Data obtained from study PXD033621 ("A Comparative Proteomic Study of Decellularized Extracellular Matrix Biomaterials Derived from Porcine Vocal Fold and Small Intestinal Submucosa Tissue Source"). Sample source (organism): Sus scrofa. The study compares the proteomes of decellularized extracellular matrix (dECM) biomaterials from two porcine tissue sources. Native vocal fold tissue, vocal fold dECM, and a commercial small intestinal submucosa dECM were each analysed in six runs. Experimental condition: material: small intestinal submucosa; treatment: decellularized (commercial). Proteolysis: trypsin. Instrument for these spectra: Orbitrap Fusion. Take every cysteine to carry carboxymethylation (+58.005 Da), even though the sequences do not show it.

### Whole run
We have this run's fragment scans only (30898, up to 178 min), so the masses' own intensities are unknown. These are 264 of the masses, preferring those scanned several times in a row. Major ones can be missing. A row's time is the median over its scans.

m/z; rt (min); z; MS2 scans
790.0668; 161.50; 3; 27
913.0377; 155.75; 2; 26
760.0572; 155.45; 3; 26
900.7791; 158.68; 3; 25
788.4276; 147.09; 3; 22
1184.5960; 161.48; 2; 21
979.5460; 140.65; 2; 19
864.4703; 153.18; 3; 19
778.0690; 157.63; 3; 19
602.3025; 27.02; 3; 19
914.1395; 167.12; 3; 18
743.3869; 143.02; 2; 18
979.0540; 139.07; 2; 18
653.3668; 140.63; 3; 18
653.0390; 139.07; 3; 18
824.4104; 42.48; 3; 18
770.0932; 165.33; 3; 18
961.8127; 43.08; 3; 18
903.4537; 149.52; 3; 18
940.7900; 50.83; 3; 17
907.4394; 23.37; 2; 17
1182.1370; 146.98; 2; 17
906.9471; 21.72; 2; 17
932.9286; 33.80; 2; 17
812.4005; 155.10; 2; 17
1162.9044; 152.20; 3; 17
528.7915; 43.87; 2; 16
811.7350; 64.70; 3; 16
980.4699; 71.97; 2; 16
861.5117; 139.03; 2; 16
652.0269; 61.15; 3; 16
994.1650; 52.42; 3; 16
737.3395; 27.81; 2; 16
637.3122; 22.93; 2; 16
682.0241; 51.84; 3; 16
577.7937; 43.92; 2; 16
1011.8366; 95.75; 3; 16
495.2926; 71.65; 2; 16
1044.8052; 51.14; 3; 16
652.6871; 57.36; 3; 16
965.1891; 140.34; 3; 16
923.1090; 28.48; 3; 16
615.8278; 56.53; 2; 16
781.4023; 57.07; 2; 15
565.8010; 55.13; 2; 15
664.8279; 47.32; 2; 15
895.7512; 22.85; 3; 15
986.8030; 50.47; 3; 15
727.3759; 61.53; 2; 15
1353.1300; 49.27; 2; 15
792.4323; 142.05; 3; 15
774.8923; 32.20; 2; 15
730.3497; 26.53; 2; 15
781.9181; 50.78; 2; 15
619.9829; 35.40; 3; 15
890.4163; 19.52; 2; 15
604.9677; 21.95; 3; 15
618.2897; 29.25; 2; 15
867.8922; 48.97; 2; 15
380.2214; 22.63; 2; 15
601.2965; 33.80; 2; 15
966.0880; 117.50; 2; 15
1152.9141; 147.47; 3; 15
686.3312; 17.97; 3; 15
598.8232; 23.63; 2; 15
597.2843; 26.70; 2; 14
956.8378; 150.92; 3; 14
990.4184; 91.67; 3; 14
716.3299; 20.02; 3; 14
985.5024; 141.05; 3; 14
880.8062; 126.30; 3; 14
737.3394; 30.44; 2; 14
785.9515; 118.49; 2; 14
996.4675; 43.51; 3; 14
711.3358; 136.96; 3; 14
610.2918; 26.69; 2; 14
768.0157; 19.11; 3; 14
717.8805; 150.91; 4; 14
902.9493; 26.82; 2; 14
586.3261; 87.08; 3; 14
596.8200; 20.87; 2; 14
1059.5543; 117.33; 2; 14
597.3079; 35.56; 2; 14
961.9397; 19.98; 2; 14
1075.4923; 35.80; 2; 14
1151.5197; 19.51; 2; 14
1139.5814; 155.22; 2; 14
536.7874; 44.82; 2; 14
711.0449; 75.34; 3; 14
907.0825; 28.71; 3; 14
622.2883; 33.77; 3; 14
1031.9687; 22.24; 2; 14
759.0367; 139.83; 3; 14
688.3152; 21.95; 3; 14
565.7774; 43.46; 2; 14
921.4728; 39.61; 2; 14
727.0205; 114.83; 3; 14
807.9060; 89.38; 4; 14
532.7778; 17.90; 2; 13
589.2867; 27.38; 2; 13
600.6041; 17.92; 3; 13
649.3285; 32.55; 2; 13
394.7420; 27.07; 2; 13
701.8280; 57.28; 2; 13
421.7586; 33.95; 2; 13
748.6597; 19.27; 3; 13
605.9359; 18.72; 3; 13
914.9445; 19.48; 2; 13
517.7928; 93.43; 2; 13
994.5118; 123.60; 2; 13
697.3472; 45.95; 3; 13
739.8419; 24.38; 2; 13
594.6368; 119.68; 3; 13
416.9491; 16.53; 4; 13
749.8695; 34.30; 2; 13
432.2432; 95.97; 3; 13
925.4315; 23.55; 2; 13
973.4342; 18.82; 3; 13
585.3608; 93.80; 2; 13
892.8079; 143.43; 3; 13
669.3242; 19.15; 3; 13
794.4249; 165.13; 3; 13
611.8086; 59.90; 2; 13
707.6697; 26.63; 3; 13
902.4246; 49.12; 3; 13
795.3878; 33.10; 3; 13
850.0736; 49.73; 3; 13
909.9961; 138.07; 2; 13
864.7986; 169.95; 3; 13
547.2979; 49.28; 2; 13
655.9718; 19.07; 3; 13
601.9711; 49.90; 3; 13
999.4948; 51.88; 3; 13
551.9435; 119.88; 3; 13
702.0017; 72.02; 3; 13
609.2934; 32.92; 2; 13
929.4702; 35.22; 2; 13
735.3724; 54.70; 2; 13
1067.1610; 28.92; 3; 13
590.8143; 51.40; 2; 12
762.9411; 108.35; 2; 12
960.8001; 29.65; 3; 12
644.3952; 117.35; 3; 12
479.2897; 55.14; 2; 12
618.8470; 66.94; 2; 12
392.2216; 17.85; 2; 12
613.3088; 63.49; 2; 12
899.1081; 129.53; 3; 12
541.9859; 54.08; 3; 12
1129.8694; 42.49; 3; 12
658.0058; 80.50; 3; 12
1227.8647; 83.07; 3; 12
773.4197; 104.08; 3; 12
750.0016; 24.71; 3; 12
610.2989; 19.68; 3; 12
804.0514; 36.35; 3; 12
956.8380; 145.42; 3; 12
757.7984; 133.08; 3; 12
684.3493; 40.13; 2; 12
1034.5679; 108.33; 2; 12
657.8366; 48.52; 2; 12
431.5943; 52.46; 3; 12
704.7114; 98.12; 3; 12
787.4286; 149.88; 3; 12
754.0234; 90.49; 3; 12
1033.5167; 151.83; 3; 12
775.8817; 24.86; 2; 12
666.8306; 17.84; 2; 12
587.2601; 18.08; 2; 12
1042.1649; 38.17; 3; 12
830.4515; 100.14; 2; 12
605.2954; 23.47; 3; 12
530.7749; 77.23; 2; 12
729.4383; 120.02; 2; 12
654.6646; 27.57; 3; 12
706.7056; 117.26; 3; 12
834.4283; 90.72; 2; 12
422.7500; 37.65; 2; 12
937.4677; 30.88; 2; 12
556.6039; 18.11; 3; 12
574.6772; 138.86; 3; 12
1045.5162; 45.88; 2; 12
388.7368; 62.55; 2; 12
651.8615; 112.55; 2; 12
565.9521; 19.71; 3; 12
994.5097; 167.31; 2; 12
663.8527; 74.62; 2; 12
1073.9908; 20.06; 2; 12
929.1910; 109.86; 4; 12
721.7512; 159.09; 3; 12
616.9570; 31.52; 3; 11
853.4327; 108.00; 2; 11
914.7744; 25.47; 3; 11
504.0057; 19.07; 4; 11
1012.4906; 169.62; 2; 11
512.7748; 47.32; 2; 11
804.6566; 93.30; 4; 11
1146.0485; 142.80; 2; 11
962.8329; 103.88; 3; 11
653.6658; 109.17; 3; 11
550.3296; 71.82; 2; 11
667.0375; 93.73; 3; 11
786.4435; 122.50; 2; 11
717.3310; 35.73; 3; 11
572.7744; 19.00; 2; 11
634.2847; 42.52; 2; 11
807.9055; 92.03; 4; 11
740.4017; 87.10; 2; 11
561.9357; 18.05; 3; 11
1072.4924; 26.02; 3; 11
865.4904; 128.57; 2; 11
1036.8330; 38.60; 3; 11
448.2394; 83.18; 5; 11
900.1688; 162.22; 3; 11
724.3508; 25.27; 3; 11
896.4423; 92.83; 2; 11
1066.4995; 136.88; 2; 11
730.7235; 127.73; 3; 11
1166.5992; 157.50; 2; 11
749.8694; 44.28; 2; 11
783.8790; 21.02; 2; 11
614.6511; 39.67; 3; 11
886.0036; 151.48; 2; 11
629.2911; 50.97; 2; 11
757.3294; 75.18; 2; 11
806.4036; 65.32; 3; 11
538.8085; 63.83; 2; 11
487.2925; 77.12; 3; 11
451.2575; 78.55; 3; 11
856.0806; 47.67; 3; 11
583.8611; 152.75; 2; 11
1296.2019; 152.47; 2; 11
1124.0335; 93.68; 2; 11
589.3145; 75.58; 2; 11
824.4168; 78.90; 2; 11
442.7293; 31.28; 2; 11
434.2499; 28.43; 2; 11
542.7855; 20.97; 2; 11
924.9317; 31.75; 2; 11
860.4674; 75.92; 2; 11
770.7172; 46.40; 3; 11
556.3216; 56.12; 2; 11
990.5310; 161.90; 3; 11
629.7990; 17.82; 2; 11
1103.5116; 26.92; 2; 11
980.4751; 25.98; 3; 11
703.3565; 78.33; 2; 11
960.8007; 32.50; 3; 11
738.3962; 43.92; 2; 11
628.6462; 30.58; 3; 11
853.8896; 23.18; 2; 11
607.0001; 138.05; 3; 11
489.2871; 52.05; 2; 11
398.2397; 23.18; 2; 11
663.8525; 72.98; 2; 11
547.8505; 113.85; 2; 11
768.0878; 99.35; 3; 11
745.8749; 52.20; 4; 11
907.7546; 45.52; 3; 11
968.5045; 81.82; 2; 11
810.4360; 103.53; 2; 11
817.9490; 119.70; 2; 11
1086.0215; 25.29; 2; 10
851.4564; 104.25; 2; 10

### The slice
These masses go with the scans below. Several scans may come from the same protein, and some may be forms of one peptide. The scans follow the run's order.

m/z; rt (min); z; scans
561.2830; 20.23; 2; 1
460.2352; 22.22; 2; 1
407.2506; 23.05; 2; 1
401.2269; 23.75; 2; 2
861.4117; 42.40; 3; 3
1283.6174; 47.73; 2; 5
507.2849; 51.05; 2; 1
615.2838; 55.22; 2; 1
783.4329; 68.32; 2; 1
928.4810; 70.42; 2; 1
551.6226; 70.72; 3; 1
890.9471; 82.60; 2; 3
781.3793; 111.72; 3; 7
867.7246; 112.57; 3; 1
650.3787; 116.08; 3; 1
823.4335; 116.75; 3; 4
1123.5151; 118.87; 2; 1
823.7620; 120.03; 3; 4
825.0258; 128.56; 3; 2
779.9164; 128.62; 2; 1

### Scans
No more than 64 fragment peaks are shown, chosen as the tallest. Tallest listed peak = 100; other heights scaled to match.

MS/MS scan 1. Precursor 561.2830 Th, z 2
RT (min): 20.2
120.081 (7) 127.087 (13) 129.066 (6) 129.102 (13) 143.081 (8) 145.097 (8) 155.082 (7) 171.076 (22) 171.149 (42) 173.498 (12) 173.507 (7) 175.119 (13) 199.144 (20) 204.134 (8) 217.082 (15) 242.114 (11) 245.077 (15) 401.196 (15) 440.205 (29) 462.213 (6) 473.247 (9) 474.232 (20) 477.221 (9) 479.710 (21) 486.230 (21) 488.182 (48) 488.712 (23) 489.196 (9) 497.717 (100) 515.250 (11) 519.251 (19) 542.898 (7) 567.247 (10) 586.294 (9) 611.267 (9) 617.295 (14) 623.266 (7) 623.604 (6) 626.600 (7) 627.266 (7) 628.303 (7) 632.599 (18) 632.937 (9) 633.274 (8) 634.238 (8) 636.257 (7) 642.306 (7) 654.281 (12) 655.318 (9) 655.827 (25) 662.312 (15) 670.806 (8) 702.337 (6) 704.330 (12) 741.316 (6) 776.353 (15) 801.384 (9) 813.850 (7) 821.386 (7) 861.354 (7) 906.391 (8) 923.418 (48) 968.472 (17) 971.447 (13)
Likeliest peptide: VVFNSQQDGK
Conf.: 90%
Also possible: nothing close
Protein: Galectin-4 (LGALS4, Q29058)
Assigned peaks:
204.13	y2
662.31	y6
776.35	y7
923.42	y8
462.21	y8^2
199.14	b2
129.10	y1-18
906.39	y8-17
171.15	a2
120.08	F immonium

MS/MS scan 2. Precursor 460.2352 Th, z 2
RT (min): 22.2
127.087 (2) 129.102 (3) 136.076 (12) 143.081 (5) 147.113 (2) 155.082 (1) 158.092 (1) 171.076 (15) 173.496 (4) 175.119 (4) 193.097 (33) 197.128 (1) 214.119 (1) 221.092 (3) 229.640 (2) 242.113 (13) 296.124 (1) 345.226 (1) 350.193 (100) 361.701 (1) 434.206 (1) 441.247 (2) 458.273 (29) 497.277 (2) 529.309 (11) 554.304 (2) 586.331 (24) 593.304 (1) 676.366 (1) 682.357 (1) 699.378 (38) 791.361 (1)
Likeliest peptide: GYP(+15.99)GAP(+15.99)GLR
Conf.: 90%
Also possible: nothing close
Protein: Collagen type IV alpha 1 chain (COL4A1, A0A8D1P524)
Assigned peaks:
175.12	y1
345.23	y3
458.27	y4
229.64	y4^2
529.31	y5
586.33	y6
699.38	y7
350.19	y7^2
221.09	b2
158.09	y1-17
441.25	y4-17
682.36	y7-17
193.10	a2
143.08	internal P(+15.99)G-28
171.08	internal P(+15.99)G
242.11	internal P(+15.99)GA
136.08	Y immonium

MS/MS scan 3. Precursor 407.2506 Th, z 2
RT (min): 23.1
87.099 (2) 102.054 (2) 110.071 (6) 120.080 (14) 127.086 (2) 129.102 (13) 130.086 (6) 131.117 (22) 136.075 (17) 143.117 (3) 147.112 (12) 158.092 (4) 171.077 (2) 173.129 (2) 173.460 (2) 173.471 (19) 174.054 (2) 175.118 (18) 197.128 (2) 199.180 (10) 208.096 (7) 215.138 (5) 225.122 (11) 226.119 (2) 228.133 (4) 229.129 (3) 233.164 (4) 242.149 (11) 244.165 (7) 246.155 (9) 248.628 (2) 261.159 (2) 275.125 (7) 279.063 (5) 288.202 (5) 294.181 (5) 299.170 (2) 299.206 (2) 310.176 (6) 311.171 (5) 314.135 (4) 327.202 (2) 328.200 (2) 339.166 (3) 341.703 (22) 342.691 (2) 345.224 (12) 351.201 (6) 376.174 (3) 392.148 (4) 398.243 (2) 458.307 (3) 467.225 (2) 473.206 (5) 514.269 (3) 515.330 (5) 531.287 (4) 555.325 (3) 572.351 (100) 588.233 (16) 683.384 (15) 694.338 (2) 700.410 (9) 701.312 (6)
Likeliest peptide: LQGGLVAR
Conf.: 99%
Also possible: nothing close
Protein: Galectin-4 (LGALS4, Q29058)
Assigned peaks:
175.12	y1
246.16	y2
345.22	y3
458.31	y4
515.33	y5
572.35	y6
700.41	y7
242.15	b2
299.17	b3
158.09	y1-17
229.13	y2-17
328.20	y3-17
555.33	y6-17
683.38	y7-17
225.12	b2-17
339.17	b4-17
398.24	p-18^2
228.13	internal GGL
327.20	internal GGLV

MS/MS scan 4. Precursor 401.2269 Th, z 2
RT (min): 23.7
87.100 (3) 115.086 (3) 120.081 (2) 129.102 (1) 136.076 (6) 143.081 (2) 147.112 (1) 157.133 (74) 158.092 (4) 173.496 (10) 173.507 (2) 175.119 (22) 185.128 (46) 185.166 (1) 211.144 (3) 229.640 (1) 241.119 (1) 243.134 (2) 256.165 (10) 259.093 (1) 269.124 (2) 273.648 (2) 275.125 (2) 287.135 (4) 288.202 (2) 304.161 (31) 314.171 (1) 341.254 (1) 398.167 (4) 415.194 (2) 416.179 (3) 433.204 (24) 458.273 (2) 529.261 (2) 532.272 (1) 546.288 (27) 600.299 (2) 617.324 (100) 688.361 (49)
Likeliest peptide: LAALEER
Conf.: 90%
Also possible: nothing close
Protein: Olfactomedin like 3 (OLFML3, H6UWK6)
Assigned peaks:
175.12	y1
304.16	y2
433.20	y3
546.29	y4
273.65	y4^2
617.32	y5
688.36	y6
185.13	b2
256.17	b3
158.09	y1-17
287.14	y2-17
415.19	y3-18
416.18	y3-17
529.26	y4-17
600.30	y5-17
157.13	a2
115.09	internal AA-28
143.08	internal AA
243.13	internal LE
259.09	internal EE
314.17	internal ALE

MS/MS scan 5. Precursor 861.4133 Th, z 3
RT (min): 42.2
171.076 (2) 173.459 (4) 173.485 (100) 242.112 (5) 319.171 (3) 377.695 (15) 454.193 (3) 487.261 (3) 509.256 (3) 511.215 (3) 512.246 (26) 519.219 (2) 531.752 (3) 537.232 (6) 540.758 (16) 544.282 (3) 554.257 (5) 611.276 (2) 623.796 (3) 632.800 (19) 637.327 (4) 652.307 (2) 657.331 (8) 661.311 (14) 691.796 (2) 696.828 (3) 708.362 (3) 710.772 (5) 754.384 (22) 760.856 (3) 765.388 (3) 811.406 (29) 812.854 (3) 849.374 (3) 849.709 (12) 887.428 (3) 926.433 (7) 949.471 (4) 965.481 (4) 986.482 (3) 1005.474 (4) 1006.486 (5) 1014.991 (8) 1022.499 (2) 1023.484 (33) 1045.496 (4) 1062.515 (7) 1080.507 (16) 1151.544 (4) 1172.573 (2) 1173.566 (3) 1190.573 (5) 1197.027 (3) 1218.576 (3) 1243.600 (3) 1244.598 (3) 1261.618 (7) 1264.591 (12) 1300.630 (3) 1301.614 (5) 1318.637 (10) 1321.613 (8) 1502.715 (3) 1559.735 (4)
Likeliest peptide: not identified

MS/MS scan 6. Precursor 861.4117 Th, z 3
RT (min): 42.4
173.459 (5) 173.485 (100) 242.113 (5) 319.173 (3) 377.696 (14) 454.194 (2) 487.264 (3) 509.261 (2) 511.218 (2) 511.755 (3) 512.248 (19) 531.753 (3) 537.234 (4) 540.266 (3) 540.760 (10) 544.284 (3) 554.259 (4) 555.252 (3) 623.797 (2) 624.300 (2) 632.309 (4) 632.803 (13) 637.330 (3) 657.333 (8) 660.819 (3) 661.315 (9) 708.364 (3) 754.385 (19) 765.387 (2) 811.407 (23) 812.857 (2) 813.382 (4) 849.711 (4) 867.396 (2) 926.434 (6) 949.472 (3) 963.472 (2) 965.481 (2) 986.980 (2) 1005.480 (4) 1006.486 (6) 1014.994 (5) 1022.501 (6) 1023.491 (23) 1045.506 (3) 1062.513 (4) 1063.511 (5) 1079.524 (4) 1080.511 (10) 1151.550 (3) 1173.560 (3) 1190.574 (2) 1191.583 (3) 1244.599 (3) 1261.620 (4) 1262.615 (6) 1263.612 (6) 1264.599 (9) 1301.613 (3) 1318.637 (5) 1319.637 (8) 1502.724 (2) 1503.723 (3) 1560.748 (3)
Likeliest peptide: GDPGISGTP(+15.99)GAPGLP(+15.99)GPKGSVGGM(+15.99)GLP(+15.99)GM
Conf.: 15%
Also possible: GDPGISGTP(+15.99)GAPGLP(+15.99)GP(+15.99)KGSVGGMGLP(+15.99)GM 10%; GDPGISGTP(+15.99)GAP(+15.99)GLP(+15.99)GPKGSVGGMGLP(+15.99)GM 5%
Protein: a variant or close relative of Collagen type IV alpha 1 chain (COL4A1, A0A8D1P524), if the peptide is right
Assigned peaks, assuming the first:
949.47	y21^2
926.43	b11
1023.49	b12
1080.51	b13
1063.51	y24-17^2
1005.48	b12-18
1062.51	b13-18
242.11	a3

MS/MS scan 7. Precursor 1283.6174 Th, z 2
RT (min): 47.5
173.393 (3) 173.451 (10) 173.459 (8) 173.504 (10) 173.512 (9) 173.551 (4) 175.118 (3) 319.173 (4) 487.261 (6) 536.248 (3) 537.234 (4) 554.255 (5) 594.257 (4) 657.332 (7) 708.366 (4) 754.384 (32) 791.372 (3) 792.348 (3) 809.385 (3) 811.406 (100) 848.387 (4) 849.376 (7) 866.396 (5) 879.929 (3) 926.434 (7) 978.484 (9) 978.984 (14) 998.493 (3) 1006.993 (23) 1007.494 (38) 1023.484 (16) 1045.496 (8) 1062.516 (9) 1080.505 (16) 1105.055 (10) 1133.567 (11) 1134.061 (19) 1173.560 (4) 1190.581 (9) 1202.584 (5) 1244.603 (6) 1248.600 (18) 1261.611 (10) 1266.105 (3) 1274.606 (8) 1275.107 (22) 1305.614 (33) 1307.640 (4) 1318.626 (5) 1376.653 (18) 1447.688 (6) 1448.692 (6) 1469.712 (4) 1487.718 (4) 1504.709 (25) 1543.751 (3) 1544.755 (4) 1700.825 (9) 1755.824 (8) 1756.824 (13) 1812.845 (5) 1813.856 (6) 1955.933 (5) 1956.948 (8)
Likeliest peptide: unassigned

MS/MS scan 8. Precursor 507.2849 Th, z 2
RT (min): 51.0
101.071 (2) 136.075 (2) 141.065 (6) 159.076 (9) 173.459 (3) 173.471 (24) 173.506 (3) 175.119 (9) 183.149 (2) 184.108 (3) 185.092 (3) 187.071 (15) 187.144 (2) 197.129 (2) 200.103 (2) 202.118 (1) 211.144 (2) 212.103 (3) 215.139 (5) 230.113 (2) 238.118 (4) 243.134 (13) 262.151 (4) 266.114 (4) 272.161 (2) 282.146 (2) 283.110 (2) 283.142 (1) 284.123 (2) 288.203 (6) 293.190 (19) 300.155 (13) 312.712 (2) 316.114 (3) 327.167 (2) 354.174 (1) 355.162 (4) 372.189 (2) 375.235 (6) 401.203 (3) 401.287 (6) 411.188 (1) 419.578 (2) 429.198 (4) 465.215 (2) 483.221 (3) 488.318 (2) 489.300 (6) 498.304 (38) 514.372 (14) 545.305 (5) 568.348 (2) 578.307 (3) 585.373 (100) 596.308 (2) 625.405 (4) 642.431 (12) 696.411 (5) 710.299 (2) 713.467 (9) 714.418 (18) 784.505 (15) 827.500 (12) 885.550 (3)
Likeliest peptide: GELEPILSR
Conf.: 99%
Also possible: nothing close
Protein: Prostacyclin synthase (A0A4X1UHI7)
Assigned peaks:
175.12	y1
262.15	y2
375.24	y3
488.32	y4
585.37	y5
293.19	y5^2
714.42	y6
827.50	y7
187.07	b2
300.16	b3
429.20	b4
568.35	y5-17
696.41	y6-18
282.15	b3-18
411.19	b4-18
159.08	a2
272.16	a3
401.20	a4
183.15	internal PI-28
211.14	internal PI
215.14	internal EL-28
243.13	internal EL
Probably mixed in: QTAAQLILR/2 at m/z 507.31, with b2 230.11, y2 288.20, b4 372.19, y3 401.29, y4 514.37, y5 642.43, y6 713.47, y7 784.51, y8 885.55

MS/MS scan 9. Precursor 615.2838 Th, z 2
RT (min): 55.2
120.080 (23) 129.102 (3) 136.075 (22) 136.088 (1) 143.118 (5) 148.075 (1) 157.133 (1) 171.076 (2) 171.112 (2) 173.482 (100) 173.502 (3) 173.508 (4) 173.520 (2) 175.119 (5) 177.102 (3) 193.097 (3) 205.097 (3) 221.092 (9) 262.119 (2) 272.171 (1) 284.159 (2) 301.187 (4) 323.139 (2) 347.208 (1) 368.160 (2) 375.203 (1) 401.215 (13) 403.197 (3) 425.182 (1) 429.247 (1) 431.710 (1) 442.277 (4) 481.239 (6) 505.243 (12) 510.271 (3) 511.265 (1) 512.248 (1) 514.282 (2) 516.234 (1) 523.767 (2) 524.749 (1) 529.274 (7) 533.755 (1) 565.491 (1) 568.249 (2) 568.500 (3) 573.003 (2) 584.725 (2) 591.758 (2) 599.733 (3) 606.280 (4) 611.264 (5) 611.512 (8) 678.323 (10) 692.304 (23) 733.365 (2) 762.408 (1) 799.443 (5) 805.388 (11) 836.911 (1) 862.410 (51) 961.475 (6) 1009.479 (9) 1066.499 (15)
Likeliest peptide: YGFGLM(+31.99)QPER
Conf.: 90%
Also possible: nothing close
Protein: Prostacyclin synthase (A0A4X1UHI7)
Assigned peaks:
175.12	y1
401.22	y3
529.27	y4
692.30	y5
805.39	y6
403.20	y6^2
862.41	y7
431.71	y7^2
1009.48	y8
505.24	y8^2
1066.50	y9
533.76	y9^2
221.09	b2
368.16	b3
425.18	b4
511.27	y4-18
512.25	y4-17
524.75	y9-18^2
193.10	a2
606.28	p-18^2
143.12	internal GL-28
171.11	internal GL
177.10	internal GF-28
205.10	internal GF
262.12	internal GFG
375.20	internal GFGL
120.08	F immonium
136.08	Y immonium

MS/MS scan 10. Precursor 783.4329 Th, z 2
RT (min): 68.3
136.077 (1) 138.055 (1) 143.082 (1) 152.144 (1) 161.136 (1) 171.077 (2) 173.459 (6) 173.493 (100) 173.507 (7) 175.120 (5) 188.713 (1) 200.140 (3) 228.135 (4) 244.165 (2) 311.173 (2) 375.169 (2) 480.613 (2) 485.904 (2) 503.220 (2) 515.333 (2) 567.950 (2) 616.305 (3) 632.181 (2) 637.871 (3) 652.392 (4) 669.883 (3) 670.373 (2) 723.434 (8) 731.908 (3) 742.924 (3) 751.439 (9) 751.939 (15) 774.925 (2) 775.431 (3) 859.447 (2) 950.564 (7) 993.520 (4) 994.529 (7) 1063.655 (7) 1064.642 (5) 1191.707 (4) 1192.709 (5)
Likeliest peptide: NLM(+15.99)QLNLAHNILR
Conf.: 99%
Also possible: nothing close
Protein: Proline and arginine rich end leucine rich repeat protein (PRELP, A0A8D0N186)
Assigned peaks:
175.12	y1
515.33	y4
652.39	y5
723.43	y6
950.56	y8
1063.66	y9
1191.71	y10
228.14	b2
375.17	b3
503.22	b4
616.31	b5
311.17	b3-64
200.14	a2
751.44	p-64^2
774.93	p-17^2
751.94	p-64^2+i
775.43	p-17^2+i
1192.71	y10+i

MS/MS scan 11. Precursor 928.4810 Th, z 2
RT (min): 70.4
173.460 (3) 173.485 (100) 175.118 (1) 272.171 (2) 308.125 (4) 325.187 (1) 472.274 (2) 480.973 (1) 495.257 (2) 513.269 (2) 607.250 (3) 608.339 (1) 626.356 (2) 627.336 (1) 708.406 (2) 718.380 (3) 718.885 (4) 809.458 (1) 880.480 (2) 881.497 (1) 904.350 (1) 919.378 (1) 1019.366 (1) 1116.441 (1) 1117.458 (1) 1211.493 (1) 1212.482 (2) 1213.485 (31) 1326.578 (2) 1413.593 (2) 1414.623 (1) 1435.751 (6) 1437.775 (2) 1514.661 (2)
Likeliest peptide: SGYIPSGNSLATPEPIPR
Conf.: 90%
Also possible: nothing close
Protein: Tensin 1 (A0A8D1EGZ7)
Assigned peaks:
175.12	y1
272.17	y2
708.41	y6
809.46	y7
880.48	y8
1435.75	y14
718.38	y14^2
308.13	b3
718.89	y14^2+i

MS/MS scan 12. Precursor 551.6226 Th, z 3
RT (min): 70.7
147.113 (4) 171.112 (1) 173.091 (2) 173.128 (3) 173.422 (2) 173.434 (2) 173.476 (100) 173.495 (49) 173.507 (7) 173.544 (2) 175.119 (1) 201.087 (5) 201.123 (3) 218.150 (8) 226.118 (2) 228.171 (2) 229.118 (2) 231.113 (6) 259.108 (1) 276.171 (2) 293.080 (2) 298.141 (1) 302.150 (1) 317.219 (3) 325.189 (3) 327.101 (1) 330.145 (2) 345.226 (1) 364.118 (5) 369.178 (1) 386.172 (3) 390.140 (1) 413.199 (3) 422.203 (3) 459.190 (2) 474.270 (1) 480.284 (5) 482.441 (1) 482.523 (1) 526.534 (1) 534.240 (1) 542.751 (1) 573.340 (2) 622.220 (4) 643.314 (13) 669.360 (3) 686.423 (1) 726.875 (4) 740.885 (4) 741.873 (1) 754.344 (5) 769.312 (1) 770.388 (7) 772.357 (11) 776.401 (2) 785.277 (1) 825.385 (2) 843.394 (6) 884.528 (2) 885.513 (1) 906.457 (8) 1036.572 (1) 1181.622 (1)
Likeliest peptide: LSDGVFKPDTFQ(+0.98)GLK
Conf.: 85%
Also possible: nothing close
Protein: Proline and arginine rich end leucine rich repeat protein (PRELP, A0A8D0N186)
Assigned peaks:
147.11	y1
317.22	y3
906.46	y8
1181.62	y10
669.36	y12^2
726.88	y13^2
770.39	y14^2
201.12	b2
298.14	b3-18
173.13	a2

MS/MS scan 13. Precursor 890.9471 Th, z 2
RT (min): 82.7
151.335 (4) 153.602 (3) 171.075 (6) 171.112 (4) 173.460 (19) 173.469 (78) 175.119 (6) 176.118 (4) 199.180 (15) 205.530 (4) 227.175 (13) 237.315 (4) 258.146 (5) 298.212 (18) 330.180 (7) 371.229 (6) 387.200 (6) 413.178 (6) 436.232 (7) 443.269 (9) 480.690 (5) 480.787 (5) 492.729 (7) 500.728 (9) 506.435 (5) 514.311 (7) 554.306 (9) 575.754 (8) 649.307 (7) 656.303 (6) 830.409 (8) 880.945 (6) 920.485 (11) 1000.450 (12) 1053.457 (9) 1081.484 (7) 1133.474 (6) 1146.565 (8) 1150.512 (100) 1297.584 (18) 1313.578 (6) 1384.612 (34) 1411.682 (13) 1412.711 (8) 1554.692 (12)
Likeliest peptide: IIAVSFPSTANEDNFR
Conf.: 99%
Also possible: nothing close
Protein: Tensin 1 (A0A8D1EGZ7)
Assigned peaks:
175.12	y1
436.23	y3
1053.46	y9
1150.51	y10
575.75	y10^2
1297.58	y11
1384.61	y12
227.18	b2
298.21	b3
1133.47	y10-17
199.18	a2
171.11	internal AV
258.15	internal AVS
371.23	internal IAVS

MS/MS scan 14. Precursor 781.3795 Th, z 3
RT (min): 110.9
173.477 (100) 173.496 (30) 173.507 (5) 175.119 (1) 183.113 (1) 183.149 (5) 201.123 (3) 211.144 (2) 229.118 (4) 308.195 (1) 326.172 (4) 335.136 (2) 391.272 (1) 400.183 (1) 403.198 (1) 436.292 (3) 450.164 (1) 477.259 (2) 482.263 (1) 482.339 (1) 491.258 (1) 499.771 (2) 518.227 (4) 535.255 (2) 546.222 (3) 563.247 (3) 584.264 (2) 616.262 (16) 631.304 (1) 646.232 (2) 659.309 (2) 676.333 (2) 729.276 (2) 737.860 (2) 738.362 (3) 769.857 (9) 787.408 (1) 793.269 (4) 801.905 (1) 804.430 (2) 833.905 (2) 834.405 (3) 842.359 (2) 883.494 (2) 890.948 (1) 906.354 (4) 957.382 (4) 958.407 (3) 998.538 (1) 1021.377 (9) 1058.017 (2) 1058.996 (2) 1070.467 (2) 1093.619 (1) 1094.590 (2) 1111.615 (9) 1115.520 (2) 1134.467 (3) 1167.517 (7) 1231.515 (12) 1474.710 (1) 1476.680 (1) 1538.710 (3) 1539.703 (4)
Likeliest peptide: LDGNYLKPPIPLDLM(+15.99)M(+31.99)CFR
Conf.: 90%
Also possible: nothing close
Protein: Proline and arginine rich end leucine rich repeat protein (PRELP, A0A8D0N186)
Assigned peaks:
175.12	y1
646.23	y4
793.27	y5
906.35	y6
1021.38	y7
1134.47	y8
1231.52	y9
616.26	y9^2
1538.71	y12
769.86	y12^2
833.91	y13^2
229.12	b2
400.18	b4
563.25	b5
676.33	b6
804.43	b7
998.54	b9
499.77	b9^2
1111.62	b10
729.28	y5-64
842.36	y6-64
957.38	y7-64
1070.47	y8-64
1167.52	y9-64
584.26	y9-64^2
1474.71	y12-64
737.86	y12-64^2
801.91	y13-64^2
546.22	b5-17
659.31	b6-17
787.41	b7-17
491.26	b9-17^2
1093.62	b10-18
1094.59	b10-17
201.12	a2
535.26	a5
308.20	internal PPI
326.17	internal PLD
335.14	internal GNY
436.29	internal LKPP
450.16	internal DGNY
738.36	y12-64^2+i
834.41	y13^2+i
1539.70	y12+i

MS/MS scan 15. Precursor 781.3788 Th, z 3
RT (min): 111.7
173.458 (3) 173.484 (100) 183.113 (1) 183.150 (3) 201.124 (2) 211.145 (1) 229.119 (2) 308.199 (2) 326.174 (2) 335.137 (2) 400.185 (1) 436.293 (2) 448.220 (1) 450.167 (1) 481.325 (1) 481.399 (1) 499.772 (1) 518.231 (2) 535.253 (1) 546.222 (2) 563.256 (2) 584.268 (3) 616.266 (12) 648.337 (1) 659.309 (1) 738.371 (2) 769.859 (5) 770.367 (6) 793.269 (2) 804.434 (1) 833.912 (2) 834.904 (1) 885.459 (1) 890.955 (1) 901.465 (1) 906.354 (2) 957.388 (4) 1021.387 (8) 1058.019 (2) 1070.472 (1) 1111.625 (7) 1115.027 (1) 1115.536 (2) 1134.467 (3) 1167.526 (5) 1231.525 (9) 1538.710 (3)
Same precursor as scan 14. A modification may sit on another residue here, which would move the fragments between the two sites. Recurring here: scan 14's y6, y7, y8, y9, y9^2, y12, y12^2 and y13^2.
Likeliest peptide: LDGNYLKPPIPLDLM(+31.99)M(+15.99)CFR
Conf.: 85%
Also possible: nothing close
Protein: Proline and arginine rich end leucine rich repeat protein (PRELP, A0A8D0N186)
Assigned peaks:
793.27	y5
906.35	y6
1021.39	y7
1134.47	y8
1231.53	y9
616.27	y9^2
1538.71	y12
769.86	y12^2
833.91	y13^2
1115.03	y18^2
229.12	b2
400.19	b4
563.26	b5
804.43	b7
499.77	b9^2
1111.63	b10
957.39	y7-64
1070.47	y8-64
1167.53	y9-64
584.27	y9-64^2
546.22	b5-17
659.31	b6-17
201.12	a2
535.25	a5
308.20	internal PPI
326.17	internal PLD
335.14	internal GNY
436.29	internal LKPP
448.22	internal GNYL
450.17	internal DGNY
770.37	y12^2+i
1115.54	y18^2+i

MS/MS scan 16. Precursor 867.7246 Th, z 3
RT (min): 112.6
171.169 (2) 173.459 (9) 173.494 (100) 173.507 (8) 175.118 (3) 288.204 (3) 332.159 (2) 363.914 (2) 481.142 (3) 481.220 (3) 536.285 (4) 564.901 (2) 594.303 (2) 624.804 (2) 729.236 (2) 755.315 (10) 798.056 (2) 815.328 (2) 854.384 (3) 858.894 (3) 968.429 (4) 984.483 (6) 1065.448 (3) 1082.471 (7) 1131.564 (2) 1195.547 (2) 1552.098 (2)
Likeliest peptide: KFSTM(+15.99)P(+15.99)FLFCNINNVCNFASR
Conf.: 35%
Also possible: nothing close
Protein: Collagen type IV alpha 1 chain (COL4A1, A0A8D1P524), if the peptide is right
Assigned peaks:
175.12	y1
594.30	y5
755.32	y6
854.38	y7
968.43	y8
1082.47	y9
1195.55	y10
984.48	b8
1131.56	b9
1065.45	y9-17

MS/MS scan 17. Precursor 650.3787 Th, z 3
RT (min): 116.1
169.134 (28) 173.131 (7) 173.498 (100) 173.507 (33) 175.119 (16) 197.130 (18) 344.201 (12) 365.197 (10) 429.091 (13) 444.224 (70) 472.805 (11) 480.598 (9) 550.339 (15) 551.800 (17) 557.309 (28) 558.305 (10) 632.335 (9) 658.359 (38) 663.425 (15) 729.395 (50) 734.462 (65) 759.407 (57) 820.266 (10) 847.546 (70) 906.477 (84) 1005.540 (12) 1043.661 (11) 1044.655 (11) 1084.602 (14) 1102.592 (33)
Likeliest peptide: VHLTVLALPVFTTLPGDR
Conf.: 99%
Also possible: nothing close
Protein: Hemicentin-2 (A0A8D1UTX6)
Assigned peaks:
175.12	y1
444.22	y4
557.31	y5
658.36	y6
759.41	y7
906.48	y8
1005.54	y9
1102.59	y10
551.80	y10^2
550.34	b5
663.43	b6
734.46	b7
847.55	b8
472.81	b9^2
1043.66	b10
1084.60	y10-18
169.13	internal PV-28
197.13	internal PV
344.20	internal PVF

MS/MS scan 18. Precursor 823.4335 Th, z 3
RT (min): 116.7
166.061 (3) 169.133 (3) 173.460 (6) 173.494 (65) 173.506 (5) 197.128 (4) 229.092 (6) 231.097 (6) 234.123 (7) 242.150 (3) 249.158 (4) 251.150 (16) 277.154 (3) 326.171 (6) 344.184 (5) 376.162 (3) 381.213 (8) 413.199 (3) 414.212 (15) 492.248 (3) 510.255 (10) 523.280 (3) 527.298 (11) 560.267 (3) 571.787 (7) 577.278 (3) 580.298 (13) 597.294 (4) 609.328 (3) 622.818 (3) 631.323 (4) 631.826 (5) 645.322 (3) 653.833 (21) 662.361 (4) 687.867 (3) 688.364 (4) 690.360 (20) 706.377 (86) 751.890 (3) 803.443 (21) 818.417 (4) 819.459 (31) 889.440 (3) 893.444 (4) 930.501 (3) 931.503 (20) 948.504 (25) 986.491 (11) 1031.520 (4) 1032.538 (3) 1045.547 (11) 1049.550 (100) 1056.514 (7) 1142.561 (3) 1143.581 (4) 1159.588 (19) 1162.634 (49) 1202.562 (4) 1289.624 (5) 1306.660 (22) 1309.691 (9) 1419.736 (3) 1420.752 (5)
Likeliest peptide: IHYLYLQNNFITELPVESFK
Conf.: 99%
Also possible: nothing close
Protein: Proline and arginine rich end leucine rich repeat protein (PRELP, A0A8D0N186)
Assigned peaks:
381.21	y3
510.26	y4
609.33	y5
706.38	y6
819.46	y7
948.50	y8
1049.55	y9
1162.63	y10
1309.69	y11
251.15	b2
414.21	b3
527.30	b4
690.36	b5
803.44	b6
931.50	b7
1045.55	b8
523.28	b8^2
1159.59	b9
580.30	b9^2
1306.66	b10
653.83	b10^2
1419.74	b11
277.15	y2-17
492.25	y4-18
688.36	y6-18
1142.56	b9-17
571.79	b9-17^2
1289.62	b10-17
645.32	b10-17^2
751.89	b12-18^2
662.36	a5
169.13	internal PV-28
197.13	internal PV
229.09	internal NN
231.10	internal TE
242.15	internal LQ
326.17	internal PVE
344.18	internal ITE
376.16	internal NNF
413.20	internal PVES
560.27	internal PVESF
577.28	internal HYLY

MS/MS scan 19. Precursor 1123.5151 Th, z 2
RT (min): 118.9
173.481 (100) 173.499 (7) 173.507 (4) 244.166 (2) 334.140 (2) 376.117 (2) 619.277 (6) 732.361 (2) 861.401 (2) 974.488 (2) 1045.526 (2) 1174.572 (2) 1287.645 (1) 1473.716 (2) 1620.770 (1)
Likeliest peptide: EYFGEFGEIEAIELP(+15.99)M(+15.99)DPK
Conf.: 70%
Also possible: nothing close
Protein: Heterogeneous nuclear ribonucleoprotein A/B (A0A8D0PR12), if the peptide is right
Assigned peaks:
244.17	y2
619.28	y5
732.36	y6
861.40	y7
974.49	y8
1045.53	y9
1174.57	y10
1287.65	y11
1473.72	y13

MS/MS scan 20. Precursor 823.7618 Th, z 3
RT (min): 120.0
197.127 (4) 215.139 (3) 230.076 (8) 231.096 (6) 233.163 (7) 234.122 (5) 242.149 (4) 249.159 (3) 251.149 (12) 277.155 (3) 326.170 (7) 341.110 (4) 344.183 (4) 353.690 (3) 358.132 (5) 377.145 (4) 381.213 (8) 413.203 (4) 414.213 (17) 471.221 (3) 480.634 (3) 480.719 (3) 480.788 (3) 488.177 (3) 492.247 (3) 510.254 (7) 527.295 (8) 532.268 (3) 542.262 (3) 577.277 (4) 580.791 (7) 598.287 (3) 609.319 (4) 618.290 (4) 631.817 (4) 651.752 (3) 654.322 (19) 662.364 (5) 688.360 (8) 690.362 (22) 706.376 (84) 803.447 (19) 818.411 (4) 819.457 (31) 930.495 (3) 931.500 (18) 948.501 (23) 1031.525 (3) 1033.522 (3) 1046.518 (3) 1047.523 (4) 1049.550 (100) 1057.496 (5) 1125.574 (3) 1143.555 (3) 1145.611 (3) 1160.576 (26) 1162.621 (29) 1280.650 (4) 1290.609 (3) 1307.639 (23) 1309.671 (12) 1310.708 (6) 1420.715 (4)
Relative to scan 18, this peptide measures about 0.98 Da heavier. Recurring here: that scan's y3, y4, y5, y6, y7, y8, y9 and y10. Moved by the same mass, divided by the ion's charge: that scan's b8 to 1046.52, b9 to 1160.58, b9^2 to 580.79, b10 to 1307.64, b10^2 to 654.32.
Likeliest peptide: IHYLYLQN(+0.98)NFITELPVESFK
Conf.: 85%
Also possible: IHYLYLQNN(+0.98)FITELPVESFK 10%
Protein: Proline and arginine rich end leucine rich repeat protein (PRELP, A0A8D0N186)
Assigned peaks, assuming the first:
381.21	y3
510.25	y4
609.32	y5
706.38	y6
353.69	y6^2
819.46	y7
948.50	y8
1049.55	y9
1162.62	y10
251.15	b2
414.21	b3
527.30	b4
690.36	b5
803.45	b6
931.50	b7
1046.52	b8
1160.58	b9
580.79	b9^2
1307.64	b10
654.32	b10^2
1420.72	b11
277.16	y2-17
492.25	y4-18
688.36	y6-18
930.50	y8-18
1031.53	y9-18
1145.61	y10-17
1143.56	b9-17
1290.61	b10-17
662.36	a5
197.13	internal PV
215.14	internal IT
230.08	internal N(+0.98)N
231.10	internal TE
242.15	internal LQ
326.17	internal PVE
344.18	internal ITE
358.13	internal QN(+0.98)N
377.15	internal N(+0.98)NF
413.20	internal PVES
471.22	internal LQN(+0.98)N
577.28	internal HYLY
1047.52	b8+i

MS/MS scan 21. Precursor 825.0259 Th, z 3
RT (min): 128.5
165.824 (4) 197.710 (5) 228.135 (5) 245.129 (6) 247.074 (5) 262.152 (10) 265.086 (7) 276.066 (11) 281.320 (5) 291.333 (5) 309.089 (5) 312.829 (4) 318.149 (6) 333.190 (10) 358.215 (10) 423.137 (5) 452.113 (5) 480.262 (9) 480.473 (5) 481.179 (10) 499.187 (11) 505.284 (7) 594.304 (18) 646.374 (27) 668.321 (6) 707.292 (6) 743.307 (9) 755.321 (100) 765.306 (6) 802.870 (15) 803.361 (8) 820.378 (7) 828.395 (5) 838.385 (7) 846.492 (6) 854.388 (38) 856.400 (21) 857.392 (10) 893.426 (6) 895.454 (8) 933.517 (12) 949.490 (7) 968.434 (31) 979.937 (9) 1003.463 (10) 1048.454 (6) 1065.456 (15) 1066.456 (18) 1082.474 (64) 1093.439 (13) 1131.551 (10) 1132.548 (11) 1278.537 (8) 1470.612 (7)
Likeliest peptide: FSTM(+31.99)PFLFCNINNVCNFASR
Conf.: 90%
Also possible: nothing close
Protein: Collagen type IV alpha 1 chain (COL4A1, A0A8D1P524)
Assigned peaks:
262.15	y2
333.19	y3
480.26	y4
594.30	y5
755.32	y6
854.39	y7
968.43	y8
1082.47	y9
1470.61	y12
499.19	b4
743.31	b6
856.40	b7
1003.46	b8
1278.54	b10
245.13	y2-17
1065.46	y9-17
857.39	y14-17^2
318.15	b3-18
481.18	b4-18
838.39	b7-18
228.14	internal NI
247.07	internal TM(+31.99)-18
265.09	internal TM(+31.99)
276.07	internal CN
358.22	internal PFL
423.14	internal FCN
505.28	internal PFLF
1066.46	y9-17+i

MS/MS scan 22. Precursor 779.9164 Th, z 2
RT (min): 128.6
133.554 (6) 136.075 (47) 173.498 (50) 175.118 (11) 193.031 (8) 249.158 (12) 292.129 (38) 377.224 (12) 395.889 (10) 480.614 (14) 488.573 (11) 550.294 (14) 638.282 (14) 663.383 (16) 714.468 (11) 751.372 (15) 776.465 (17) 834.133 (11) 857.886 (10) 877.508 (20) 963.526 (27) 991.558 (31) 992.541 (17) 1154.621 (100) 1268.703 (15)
Likeliest peptide: GAYIYNTLIDFIR
Conf.: 99%
Also possible: nothing close
Protein: threonine--tRNA ligase (TARS1, A0A8D1X1G7)
Assigned peaks:
175.12	y1
550.29	y4
663.38	y5
776.47	y6
877.51	y7
991.56	y8
1154.62	y9
292.13	b3
136.08	Y immonium

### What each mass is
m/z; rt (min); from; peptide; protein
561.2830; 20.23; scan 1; VVFNSQQDGK; LGALS4
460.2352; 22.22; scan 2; GYP(+15.99)GAP(+15.99)GLR; COL4A1
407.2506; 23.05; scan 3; LQGGLVAR; LGALS4
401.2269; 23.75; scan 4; LAALEER; OLFML3
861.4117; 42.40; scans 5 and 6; GDPGISGTP(+15.99)GAPGLP(+15.99)GPKGSVGGM(+15.99)GLP(+15.99)GM (only a guess); a variant or close relative of COL4A1, if the peptide is right
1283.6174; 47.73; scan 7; not assigned; -
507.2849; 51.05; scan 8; GELEPILSR; Prostacyclin synthase (A0A4X1UHI7)
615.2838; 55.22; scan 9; YGFGLM(+31.99)QPER; Prostacyclin synthase (A0A4X1UHI7)
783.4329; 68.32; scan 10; NLM(+15.99)QLNLAHNILR; PRELP
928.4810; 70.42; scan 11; SGYIPSGNSLATPEPIPR; Tensin 1 (A0A8D1EGZ7)
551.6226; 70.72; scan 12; LSDGVFKPDTFQ(+0.98)GLK; PRELP
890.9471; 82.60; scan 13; IIAVSFPSTANEDNFR; Tensin 1 (A0A8D1EGZ7)
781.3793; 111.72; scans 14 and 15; LDGNYLKPPIPLDLM(+15.99)M(+31.99)CFR; PRELP
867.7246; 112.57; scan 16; KFSTM(+15.99)P(+15.99)FLFCNINNVCNFASR (only a guess); COL4A1, if the peptide is right
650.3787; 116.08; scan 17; VHLTVLALPVFTTLPGDR; Hemicentin-2 (A0A8D1UTX6)
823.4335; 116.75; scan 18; IHYLYLQNNFITELPVESFK; PRELP
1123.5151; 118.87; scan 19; EYFGEFGEIEAIELP(+15.99)M(+15.99)DPK (uncertain); Heterogeneous nuclear ribonucleoprotein A/B (A0A8D0PR12), if the peptide is right
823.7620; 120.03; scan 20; IHYLYLQN(+0.98)NFITELPVESFK (site uncertain); PRELP
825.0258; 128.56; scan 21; FSTM(+31.99)PFLFCNINNVCNFASR; COL4A1
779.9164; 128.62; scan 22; GAYIYNTLIDFIR; TARS1

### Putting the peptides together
- Scans 1 and 3: 2 peptides of Galectin-4 (LGALS4, Q29058). These scans cover residues 74-83 and 198-205 of its 323 residues.
- Scans 2 and 21: 2 peptides of Collagen type IV alpha 1 chain (COL4A1, A0A8D1P524). These scans cover residues 347-355 and 1497-1516 of its 1669 residues. Scans 6 and 16 may belong here too.
- Scans 8 and 9: 2 peptides of Prostacyclin synthase (A0A4X1UHI7). These scans cover residues 325-333 and 495-504 of its 514 residues.
- Scans 10, 12, 14, 15, 18 and 20: 4 peptides of Proline and arginine rich end leucine rich repeat protein (PRELP, A0A8D0N186). These scans cover residues 146-165, 249-276 and 399-417 of its 424 residues.
- Scans 11 and 13: 2 peptides of Tensin 1 (A0A8D1EGZ7). These scans cover residues 254-269 and 1000-1017 of its 1994 residues.